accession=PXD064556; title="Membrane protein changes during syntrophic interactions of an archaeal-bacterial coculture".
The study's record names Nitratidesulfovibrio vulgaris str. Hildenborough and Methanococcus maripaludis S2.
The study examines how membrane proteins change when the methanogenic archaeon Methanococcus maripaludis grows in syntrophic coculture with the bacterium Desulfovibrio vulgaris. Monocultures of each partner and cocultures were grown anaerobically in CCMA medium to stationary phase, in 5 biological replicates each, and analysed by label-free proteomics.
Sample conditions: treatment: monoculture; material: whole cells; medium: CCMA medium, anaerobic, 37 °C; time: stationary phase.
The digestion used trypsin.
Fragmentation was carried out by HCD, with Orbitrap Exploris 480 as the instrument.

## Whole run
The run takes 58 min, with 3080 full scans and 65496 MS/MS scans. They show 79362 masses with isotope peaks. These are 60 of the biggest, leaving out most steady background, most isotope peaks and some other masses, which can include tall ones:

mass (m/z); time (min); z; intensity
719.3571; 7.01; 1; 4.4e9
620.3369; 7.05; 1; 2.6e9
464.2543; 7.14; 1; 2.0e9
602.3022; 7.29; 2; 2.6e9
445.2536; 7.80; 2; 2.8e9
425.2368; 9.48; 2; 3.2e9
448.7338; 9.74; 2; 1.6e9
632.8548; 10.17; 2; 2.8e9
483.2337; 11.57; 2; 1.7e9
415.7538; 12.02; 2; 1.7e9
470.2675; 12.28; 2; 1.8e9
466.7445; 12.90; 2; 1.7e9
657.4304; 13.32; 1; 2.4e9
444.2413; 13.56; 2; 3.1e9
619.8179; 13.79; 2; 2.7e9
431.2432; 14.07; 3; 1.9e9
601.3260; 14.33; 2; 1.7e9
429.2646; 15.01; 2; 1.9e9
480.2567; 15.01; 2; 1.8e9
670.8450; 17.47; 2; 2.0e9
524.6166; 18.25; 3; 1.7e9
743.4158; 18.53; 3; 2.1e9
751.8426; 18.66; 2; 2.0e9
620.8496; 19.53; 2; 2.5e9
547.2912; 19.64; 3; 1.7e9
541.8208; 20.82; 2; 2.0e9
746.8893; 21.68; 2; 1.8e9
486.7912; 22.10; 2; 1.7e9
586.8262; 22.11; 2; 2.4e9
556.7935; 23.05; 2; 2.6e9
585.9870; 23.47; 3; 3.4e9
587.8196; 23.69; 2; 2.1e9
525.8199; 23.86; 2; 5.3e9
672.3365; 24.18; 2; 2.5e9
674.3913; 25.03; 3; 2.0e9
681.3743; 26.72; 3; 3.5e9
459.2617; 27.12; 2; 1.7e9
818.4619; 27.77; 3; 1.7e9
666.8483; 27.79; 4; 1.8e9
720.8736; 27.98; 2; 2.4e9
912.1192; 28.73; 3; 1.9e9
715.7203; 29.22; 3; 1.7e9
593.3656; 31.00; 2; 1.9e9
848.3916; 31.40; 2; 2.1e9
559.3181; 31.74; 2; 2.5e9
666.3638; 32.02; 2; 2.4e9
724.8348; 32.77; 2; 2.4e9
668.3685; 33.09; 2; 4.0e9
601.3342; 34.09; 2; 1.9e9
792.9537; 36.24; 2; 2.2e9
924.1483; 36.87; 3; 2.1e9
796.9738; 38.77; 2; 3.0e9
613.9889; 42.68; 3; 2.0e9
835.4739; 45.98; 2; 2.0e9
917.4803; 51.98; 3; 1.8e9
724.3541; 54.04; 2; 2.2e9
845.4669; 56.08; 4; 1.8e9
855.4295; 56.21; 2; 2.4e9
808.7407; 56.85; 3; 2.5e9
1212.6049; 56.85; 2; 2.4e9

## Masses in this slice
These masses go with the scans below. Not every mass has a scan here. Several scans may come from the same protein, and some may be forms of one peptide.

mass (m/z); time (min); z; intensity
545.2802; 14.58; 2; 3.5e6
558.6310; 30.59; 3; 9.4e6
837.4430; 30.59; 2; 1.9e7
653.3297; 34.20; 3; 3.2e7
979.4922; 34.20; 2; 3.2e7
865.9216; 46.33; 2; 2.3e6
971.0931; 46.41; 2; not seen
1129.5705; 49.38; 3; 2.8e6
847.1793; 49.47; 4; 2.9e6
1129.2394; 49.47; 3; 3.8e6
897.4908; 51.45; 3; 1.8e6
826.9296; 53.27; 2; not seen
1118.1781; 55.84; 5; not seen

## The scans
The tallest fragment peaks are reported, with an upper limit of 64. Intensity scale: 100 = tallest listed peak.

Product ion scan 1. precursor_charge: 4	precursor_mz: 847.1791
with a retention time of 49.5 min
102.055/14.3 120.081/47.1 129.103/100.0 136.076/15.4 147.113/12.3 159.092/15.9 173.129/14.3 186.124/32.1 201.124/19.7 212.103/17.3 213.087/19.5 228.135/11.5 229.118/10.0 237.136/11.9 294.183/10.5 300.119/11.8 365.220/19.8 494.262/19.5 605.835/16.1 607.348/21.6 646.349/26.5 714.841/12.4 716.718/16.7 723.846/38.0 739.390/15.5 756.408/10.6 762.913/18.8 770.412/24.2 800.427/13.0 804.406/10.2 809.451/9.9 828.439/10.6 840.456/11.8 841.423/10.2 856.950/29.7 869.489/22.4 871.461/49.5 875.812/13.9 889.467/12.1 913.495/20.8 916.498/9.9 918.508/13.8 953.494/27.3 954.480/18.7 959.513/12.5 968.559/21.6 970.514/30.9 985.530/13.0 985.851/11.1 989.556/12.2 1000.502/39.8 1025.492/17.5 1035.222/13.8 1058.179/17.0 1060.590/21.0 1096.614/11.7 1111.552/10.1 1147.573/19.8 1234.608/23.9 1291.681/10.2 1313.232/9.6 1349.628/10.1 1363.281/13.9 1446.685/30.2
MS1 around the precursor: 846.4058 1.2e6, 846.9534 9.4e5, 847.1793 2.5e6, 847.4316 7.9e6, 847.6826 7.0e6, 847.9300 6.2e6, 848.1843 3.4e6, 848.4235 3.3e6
Likeliest peptide: VHKYDLLVQNISNMGLNPDSFETYLEAFK
Conf.: 99%
From: Aspartate--tRNA(Asp/Asn) ligase (aspS, Q6LWU0)
Labelled peaks: y1-H2O = 129.103 | y7 = 871.461 | imm(F) = 120.081 | y8 = 1000.502 | y12++ = 723.846 | b17++ = 970.514 | y12 = 1446.685 | b15++ = 856.950 | y6 = 770.412 | y10 = 1234.608 | b7 = 869.489 | y5 = 607.348 | b8 = 968.559 | b16++ = 913.495 | y9 = 1147.573 | y3 = 365.220 | int(IS) = 201.124 | y4 = 494.262 | int(PD) = 213.087 | b13++ = 762.913 | int(NP) = 212.103 | b10++ = 605.835 | imm(Y) = 136.076 | imm(E) = 102.055 | int(IS-CO) = 173.129 | y12-H2O++ = 714.841 | y1 = 147.113 | b2 = 237.136 | int(PDS) = 300.119 | b9 = 1096.614 | int(VQ) = 228.135 | b14++ = 828.439 | b6 = 756.408 | y2 = 294.183 | b20-NH3++ = 1111.552 | y11 = 1349.628 | int(DL) = 229.118

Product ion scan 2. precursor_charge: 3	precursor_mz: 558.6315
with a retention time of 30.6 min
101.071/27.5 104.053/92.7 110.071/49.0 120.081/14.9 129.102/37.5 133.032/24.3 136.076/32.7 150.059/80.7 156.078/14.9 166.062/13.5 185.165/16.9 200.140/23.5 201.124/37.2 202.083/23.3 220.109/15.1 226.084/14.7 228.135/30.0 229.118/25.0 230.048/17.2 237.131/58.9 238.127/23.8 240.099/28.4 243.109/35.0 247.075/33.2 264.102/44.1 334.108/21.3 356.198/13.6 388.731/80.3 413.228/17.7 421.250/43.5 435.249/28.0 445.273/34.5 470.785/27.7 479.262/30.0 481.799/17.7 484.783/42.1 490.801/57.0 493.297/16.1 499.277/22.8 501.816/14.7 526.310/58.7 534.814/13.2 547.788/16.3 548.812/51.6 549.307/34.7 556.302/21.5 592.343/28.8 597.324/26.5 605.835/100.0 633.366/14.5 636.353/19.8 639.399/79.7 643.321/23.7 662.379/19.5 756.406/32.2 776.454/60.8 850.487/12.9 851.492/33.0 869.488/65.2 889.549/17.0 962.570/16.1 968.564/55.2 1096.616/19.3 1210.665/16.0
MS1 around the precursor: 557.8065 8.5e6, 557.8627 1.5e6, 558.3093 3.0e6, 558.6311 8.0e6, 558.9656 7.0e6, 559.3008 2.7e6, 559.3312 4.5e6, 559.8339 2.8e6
Relative to scan 1, this peptide measures about 1711.81 Da lighter. Recurring here: scan 1's b6, b7, b8, b9 and b10++.
Likeliest peptide: VHKYDLLVQNISNM
Conf.: 99%
From: Aspartate--tRNA(Asp/Asn) ligase (aspS, Q6LWU0)
Labelled peaks: b10++ = 605.835 | imm(M) = 104.053 | y1 = 150.059 | b7 = 869.488 | b8 = 968.564 | b9++ = 548.812 | imm(H) = 110.071 | y2 = 264.102 | b8++ = 484.783 | int(IS) = 201.124 | int(QN) = 243.109 | y2-NH3 = 247.075 | imm(Y) = 136.076 | b6 = 756.406 | int(VQ) = 228.135 | b7++ = 435.249 | imm(Q) = 101.071 | b10-NH3++ = 597.324 | int(DL) = 229.118 | b5 = 643.321 | int(VQ-CO) = 200.140 | int(SN) = 202.083 | y3-NH3 = 334.108 | b11++ = 662.379 | b9 = 1096.616 | b10 = 1210.665

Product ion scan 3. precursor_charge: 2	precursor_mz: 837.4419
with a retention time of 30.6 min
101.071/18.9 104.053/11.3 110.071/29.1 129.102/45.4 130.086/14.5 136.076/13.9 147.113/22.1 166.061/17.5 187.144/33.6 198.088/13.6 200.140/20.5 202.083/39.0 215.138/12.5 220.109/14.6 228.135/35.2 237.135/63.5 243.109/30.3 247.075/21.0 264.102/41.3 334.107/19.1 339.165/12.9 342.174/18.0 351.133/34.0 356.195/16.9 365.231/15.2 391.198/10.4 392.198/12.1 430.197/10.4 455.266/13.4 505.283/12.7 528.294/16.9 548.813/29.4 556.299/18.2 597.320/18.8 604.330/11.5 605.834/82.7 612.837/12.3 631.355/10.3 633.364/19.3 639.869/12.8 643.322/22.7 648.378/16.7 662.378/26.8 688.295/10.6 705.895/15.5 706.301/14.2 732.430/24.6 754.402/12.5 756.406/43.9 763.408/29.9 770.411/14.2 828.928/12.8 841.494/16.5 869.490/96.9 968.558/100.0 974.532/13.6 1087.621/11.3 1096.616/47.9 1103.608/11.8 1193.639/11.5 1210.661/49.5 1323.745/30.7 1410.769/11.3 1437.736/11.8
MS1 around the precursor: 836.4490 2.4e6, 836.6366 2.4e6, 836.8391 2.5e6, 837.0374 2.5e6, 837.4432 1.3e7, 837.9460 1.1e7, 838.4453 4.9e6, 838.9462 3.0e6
The same neutral mass as scan 2, at another charge and at about the same time. Shared peaks include scan 2's b7, b8, b9, b9++, b10, b10++, b11++ and y2.
Likeliest peptide: VHKYDLLVQNISNM
Conf.: 99%
From: Aspartate--tRNA(Asp/Asn) ligase (aspS, Q6LWU0)
Labelled peaks: b8 = 968.558 | b7 = 869.490 | b10++ = 605.834 | b2 = 237.135 | b10 = 1210.661 | b9 = 1096.616 | b6 = 756.406 | y2 = 264.102 | int(SN) = 202.083 | int(VQ) = 228.135 | y3 = 351.133 | b11 = 1323.745 | int(QN) = 243.109 | b9++ = 548.813 | imm(H) = 110.071 | b11++ = 662.378 | b5 = 643.322 | y2-NH3 = 247.075 | int(VQ-CO) = 200.140 | y3-NH3 = 334.107 | imm(Q) = 101.071 | b10-NH3++ = 597.320 | b4 = 528.294 | int(QNI) = 356.195 | a7 = 841.494 | b12++ = 705.895 | b3 = 365.231 | imm(Y) = 136.076 | precursor-NH3++ = 828.928 | b13-NH3++ = 754.402 | y12 = 1437.736 | b10-NH3 = 1193.639 | b12 = 1410.769 | imm(M) = 104.053

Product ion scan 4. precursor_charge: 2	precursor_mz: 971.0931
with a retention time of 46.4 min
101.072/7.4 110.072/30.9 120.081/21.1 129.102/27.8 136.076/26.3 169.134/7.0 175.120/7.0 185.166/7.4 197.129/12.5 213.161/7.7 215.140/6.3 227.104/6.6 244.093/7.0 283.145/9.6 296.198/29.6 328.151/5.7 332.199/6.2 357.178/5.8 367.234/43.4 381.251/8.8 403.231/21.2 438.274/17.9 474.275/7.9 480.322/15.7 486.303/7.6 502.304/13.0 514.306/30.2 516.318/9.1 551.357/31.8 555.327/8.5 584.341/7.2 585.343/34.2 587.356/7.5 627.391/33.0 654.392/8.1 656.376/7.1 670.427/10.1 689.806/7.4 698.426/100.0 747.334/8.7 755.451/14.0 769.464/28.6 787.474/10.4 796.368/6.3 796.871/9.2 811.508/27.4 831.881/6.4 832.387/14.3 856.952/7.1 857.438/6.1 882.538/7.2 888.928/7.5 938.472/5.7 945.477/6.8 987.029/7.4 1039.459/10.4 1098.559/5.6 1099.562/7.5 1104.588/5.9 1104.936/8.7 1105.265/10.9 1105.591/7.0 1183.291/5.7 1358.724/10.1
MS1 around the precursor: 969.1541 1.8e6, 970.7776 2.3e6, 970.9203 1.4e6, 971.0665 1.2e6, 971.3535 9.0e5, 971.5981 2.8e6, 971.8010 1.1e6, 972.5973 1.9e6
Likeliest peptide: none found

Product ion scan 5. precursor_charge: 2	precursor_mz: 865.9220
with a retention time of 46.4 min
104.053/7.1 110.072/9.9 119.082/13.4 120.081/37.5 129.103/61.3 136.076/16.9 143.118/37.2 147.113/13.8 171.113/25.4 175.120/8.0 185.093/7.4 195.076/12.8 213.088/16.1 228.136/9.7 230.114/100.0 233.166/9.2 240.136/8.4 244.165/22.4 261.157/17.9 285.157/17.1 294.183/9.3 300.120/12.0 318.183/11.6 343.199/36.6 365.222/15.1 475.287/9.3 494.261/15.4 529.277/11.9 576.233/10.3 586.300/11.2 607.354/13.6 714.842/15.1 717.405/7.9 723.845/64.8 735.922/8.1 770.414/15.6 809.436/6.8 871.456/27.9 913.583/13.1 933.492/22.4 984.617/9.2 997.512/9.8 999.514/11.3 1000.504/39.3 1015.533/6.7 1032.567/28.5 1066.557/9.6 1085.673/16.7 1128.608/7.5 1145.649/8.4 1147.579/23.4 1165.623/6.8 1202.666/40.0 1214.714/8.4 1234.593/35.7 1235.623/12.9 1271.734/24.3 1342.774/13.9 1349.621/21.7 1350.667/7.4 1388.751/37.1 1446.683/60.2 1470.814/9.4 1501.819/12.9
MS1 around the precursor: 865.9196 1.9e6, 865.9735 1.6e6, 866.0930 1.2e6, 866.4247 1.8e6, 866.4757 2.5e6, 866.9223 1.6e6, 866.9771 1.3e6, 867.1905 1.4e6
Relative to scan 1, this peptide measures about 1654.86 Da lighter. The peaks in common include that scan's y6, y7, y8, y9, y10, y11, y12 and y12++.
Likeliest peptide: GLNPDSFETYLEAFK
Conf.: 99%
From: Aspartate--tRNA(Asp/Asn) ligase (aspS, Q6LWU0)
Labelled peaks: y12++ = 723.845 | y1-H2O = 129.103 | y12 = 1446.683 | y8 = 1000.504 | imm(F) = 120.081 | a2 = 143.118 | y10 = 1234.593 | y7 = 871.456 | b2 = 171.113 | y9 = 1147.579 | y11 = 1349.621 | b3 = 285.157 | imm(Y) = 136.076 | int(PD) = 213.088 | y6 = 770.414 | y4 = 494.261 | y12-H2O++ = 714.842 | y3 = 365.222 | y1 = 147.113 | y5 = 607.354 | int(PDS) = 300.120 | int(PDSFE) = 576.233 | int(LN) = 228.136 | y2 = 294.183 | int(PD-CO) = 185.093

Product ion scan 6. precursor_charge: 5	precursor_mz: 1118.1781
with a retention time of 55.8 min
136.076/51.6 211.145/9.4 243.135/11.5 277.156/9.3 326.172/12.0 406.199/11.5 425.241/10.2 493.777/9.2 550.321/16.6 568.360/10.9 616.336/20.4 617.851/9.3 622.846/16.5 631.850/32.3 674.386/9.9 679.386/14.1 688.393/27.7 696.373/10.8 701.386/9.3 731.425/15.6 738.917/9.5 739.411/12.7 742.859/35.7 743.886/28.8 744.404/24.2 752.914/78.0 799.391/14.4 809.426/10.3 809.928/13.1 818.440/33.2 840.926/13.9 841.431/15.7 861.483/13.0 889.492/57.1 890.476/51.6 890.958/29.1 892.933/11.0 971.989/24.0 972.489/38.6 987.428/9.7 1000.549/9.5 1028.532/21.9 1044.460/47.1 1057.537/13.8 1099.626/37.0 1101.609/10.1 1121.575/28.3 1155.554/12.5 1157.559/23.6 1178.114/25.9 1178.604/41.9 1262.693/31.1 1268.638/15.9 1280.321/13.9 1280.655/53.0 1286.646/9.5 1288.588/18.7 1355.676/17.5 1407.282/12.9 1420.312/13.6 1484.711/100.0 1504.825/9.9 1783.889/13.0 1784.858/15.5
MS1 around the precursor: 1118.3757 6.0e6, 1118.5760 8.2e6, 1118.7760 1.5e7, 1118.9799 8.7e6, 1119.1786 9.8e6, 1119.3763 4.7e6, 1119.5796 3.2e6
Likeliest peptide: none found

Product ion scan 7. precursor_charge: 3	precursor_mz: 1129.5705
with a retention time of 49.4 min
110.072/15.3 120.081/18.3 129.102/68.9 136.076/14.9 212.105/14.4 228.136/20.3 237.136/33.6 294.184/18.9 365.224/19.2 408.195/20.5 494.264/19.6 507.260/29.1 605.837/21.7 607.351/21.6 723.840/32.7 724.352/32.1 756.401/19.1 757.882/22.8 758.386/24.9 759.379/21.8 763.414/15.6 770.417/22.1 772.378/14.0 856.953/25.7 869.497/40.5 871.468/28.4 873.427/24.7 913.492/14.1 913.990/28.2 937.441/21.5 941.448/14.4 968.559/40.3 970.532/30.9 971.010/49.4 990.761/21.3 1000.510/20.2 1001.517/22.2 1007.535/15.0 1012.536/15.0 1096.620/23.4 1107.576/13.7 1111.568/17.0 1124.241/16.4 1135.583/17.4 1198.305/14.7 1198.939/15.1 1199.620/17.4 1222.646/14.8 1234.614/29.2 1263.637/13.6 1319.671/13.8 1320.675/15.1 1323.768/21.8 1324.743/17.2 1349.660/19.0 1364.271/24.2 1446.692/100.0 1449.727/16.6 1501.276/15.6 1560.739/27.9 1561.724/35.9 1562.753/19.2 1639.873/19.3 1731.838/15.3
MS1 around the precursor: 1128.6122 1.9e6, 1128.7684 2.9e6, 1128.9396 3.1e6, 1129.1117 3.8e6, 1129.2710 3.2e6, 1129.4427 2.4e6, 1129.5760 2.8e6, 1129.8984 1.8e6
Likeliest peptide: VHKYDLLVQNISNMGLNPDSFETYLEAFK isolated at M+1
Conf.: 50%
Close rivals: VHKYDLLVENISNMGLNPDSFETYLEAFK (confidence 40%)
The fragments do not clearly separate these candidates.
From: Aspartate--tRNA(Asp/Asn) ligase (aspS, Q6LWU0), if the peptide is right
Labelled peaks, assuming the first: y12 = 1446.692 | y1-H2O = 129.102 | b7 = 869.497 | b8 = 968.559 | b2 = 237.136 | y12++ = 723.840 | y10 = 1234.614 | y7 = 871.468 | b16++ 13C = 913.990 | y13 = 1560.739 | b15++ = 856.953 | b9 = 1096.620 | y8 13C = 1001.517 | y6 = 770.417 | b11 = 1323.768 | b10++ = 605.837 | y5 = 607.351 | int(VQ) = 228.136 | y8 = 1000.510 | y4 = 494.264 | y3 = 365.224 | b6 = 756.401 | y11 = 1349.660 | y2 = 294.184 | imm(F) = 120.081 | b20-NH3++ = 1111.568 | imm(H) = 110.072 | imm(Y) = 136.076 | int(NP) = 212.105 | b16++ = 913.492

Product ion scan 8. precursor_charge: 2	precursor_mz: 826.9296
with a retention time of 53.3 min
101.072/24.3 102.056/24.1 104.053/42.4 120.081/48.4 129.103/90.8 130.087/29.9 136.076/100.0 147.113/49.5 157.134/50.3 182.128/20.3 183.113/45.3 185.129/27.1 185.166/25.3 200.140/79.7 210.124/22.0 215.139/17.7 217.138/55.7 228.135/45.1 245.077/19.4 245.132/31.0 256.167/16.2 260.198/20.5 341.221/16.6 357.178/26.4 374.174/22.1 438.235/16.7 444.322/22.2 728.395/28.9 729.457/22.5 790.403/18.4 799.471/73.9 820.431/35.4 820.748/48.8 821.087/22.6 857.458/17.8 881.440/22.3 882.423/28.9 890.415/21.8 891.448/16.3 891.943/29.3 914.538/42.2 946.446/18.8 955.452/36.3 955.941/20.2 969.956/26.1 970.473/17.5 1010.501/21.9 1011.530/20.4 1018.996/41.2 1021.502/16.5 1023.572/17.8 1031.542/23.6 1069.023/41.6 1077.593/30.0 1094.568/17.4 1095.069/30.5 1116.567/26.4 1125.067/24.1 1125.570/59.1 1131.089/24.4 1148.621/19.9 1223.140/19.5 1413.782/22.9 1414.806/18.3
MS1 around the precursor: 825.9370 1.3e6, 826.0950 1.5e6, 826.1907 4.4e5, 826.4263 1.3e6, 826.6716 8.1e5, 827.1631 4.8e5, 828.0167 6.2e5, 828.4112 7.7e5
Likeliest peptide: no reliable match

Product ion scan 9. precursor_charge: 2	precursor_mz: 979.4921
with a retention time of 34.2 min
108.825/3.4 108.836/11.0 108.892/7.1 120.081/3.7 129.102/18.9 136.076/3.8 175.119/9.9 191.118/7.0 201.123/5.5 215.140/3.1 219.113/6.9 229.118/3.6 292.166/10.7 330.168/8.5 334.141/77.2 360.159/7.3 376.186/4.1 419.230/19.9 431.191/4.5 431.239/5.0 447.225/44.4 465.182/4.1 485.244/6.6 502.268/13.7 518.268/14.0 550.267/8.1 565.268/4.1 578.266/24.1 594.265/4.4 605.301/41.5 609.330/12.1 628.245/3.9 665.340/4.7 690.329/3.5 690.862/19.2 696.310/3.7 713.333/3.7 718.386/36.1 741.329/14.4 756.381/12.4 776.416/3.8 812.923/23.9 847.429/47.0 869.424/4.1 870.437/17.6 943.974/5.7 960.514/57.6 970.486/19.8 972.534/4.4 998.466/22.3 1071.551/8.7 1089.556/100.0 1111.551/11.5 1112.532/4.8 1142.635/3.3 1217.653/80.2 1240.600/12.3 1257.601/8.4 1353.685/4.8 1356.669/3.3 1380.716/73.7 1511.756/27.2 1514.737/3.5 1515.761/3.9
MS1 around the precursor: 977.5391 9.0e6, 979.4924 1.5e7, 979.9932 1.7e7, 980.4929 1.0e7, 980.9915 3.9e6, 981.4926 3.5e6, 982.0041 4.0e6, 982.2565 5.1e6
Likeliest peptide: AFDLMYKELEISSGAQR
Conf.: 99%
From: Aspartate--tRNA(Asp/Asn) ligase (aspS, Q6LWU0)
Labelled peaks: y10 = 1089.556 | y11 = 1217.653 | b3 = 334.141 | y12 = 1380.716 | y9 = 960.514 | y8 = 847.429 | b4 = 447.225 | y6 = 605.301 | y7 = 718.386 | y13 = 1511.756 | b5 = 578.266 | y14++ = 812.923 | b8 = 998.466 | a4 = 419.230 | precursor-H2O++ = 970.486 | y12++ = 690.862 | y15++ = 870.437 | b6 = 741.329 | y5 = 518.268 | y13++ = 756.381 | b10 = 1240.600 | y11++ = 609.330 | b9 = 1111.551 | int(YK) = 292.166 | y1 = 175.119 | y10-H2O = 1071.551 | int(EIS) = 330.168 | a5 = 550.267 | int(DLM) = 360.159 | a2 = 191.118 | b2 = 219.113 | y16++ = 943.974 | int(IS) = 201.123 | y4 = 431.239 | b11 = 1353.685 | b7 = 869.424 | int(FDL) = 376.186 | imm(Y) = 136.076 | a6 = 713.333 | imm(F) = 120.081 | int(DL) = 229.118

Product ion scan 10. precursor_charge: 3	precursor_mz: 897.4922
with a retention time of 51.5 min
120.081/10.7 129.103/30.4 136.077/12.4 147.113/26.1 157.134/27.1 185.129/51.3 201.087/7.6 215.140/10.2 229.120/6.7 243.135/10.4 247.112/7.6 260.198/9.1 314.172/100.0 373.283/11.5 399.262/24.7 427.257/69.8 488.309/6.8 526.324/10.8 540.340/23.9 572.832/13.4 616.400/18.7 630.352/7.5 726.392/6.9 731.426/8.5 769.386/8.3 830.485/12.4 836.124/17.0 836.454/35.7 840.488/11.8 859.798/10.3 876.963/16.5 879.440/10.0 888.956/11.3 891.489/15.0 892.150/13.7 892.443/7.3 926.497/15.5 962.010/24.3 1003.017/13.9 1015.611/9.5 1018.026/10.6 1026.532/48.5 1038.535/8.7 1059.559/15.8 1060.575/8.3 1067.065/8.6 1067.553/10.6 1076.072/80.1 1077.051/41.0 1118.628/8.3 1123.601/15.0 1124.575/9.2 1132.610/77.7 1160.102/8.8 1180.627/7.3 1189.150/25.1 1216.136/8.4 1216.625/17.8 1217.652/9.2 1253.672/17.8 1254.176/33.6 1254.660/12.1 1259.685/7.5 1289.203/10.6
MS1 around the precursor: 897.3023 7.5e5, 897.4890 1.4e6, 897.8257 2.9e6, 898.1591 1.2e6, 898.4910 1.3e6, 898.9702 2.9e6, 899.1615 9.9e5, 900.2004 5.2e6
Likeliest peptide: unassigned

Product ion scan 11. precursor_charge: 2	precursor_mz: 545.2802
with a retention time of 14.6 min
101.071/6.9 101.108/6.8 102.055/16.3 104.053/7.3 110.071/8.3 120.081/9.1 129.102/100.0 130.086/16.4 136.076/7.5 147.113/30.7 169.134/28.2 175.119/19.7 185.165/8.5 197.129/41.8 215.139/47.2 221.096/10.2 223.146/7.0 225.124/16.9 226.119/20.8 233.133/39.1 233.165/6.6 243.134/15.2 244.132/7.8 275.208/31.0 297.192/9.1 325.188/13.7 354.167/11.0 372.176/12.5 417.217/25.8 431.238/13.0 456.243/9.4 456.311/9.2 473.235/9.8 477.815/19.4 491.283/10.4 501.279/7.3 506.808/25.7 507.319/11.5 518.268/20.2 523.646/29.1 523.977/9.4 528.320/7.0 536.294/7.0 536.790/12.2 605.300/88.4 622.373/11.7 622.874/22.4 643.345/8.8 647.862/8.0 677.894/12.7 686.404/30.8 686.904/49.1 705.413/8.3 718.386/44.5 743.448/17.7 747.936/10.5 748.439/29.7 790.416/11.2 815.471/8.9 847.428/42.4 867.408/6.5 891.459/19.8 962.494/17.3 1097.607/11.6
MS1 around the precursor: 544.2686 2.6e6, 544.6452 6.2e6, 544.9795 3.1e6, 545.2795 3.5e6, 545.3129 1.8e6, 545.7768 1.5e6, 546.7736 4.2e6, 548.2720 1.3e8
Against scan 9, this peptide measures about 868.42 Da lighter. The peaks in common include that scan's y1, y4, y5, y6, y7 and y8. Moved by the same mass: scan 9's b9 to 243.134 (b2 here), b10 to 372.176 (b3 here).
Likeliest peptide: ELEISSGAQR
Conf.: 98%
From: Aspartate--tRNA(Asp/Asn) ligase (aspS, Q6LWU0)
Labelled peaks: y6 = 605.300 | a2 = 215.139 | y7 = 718.386 | y8 = 847.428 | y5 = 518.268 | y1 = 175.119 | b2-H2O = 225.124 | a1 = 102.055 | b2 = 243.134 | y4 = 431.238 | b3 = 372.176 | b3-H2O = 354.167 | imm(Q) = 101.071

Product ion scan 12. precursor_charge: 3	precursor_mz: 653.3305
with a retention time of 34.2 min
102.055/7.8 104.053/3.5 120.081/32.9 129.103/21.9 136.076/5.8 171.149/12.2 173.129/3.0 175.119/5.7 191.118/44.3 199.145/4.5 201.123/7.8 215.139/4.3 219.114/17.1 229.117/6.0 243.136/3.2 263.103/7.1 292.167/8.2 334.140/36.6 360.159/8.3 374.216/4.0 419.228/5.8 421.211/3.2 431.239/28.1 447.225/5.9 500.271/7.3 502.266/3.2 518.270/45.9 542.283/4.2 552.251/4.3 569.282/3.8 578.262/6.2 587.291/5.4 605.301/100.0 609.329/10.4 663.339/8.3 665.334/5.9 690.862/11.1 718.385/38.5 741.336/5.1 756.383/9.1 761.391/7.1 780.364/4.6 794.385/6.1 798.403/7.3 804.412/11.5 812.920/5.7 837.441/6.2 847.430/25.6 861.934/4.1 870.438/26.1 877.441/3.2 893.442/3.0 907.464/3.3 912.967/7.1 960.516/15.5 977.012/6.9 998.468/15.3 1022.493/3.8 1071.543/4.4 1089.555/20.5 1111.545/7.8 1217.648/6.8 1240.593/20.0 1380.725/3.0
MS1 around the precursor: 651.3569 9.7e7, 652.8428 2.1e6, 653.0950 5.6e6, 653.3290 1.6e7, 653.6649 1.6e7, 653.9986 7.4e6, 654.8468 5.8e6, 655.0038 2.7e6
Same neutral mass as scan 9, in a different charge state and at about the same time. Shared peaks include that scan's y10, y11, y11++, y12, y12++, y13++, y14++ and y15++.
Likeliest peptide: AFDLMYKELEISSGAQR
Conf.: 99%
From: Aspartate--tRNA(Asp/Asn) ligase (aspS, Q6LWU0)
Labelled peaks: y6 = 605.301 | y5 = 518.270 | a2 = 191.118 | y7 = 718.385 | b3 = 334.140 | imm(F) = 120.081 | y4 = 431.239 | y15++ = 870.438 | y8 = 847.430 | y10 = 1089.555 | b10 = 1240.593 | b2 = 219.114 | y9 = 960.516 | b8 = 998.468 | y14-NH3++ = 804.412 | y12++ = 690.862 | y11++ = 609.329 | y13++ = 756.383 | int(DLM) = 360.159 | int(YK) = 292.167 | b9 = 1111.545 | int(IS) = 201.123 | imm(E) = 102.055 | int(KELE) = 500.271 | int(FD) = 263.103 | y11 = 1217.648 | b5 = 578.262 | int(DL) = 229.117 | b4 = 447.225 | imm(Y) = 136.076 | a4 = 419.228 | y14++ = 812.920 | y1 = 175.119 | y6-H2O = 587.291 | b6 = 741.336 | y10-H2O = 1071.543 | int(MYKE) = 552.251 | int(EL-CO) = 215.139 | y14+++ = 542.283 | y3 = 374.216 | imm(M) = 104.053 | int(EL) = 243.136 | int(YKE) = 421.211 | y12 = 1380.725 | int(IS-CO) = 173.129

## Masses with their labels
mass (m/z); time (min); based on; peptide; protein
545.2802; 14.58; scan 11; ELEISSGAQR; aspS
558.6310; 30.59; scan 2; VHKYDLLVQNISNM; aspS
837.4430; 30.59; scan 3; VHKYDLLVQNISNM; aspS
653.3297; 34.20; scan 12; AFDLMYKELEISSGAQR; aspS
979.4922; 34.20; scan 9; AFDLMYKELEISSGAQR; aspS
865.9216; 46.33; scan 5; GLNPDSFETYLEAFK; aspS
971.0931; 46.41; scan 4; not assigned; -
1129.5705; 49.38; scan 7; VHKYDLLVQNISNMGLNPDSFETYLEAFK isolated at M+1 (uncertain); aspS, if the peptide is right
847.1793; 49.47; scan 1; VHKYDLLVQNISNMGLNPDSFETYLEAFK; aspS
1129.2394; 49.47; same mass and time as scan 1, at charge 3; VHKYDLLVQNISNMGLNPDSFETYLEAFK; aspS
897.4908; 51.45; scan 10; not assigned; -
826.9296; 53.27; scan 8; not assigned; -
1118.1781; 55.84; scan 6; not assigned; -

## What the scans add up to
- Scans 1, 2, 3, 5, 9, 11 and 12: 5 peptides of Aspartate--tRNA(Asp/Asn) ligase (aspS, Q6LWU0). These scans cover residues 352-397 of its 438 residues. Scan 7 may belong here too.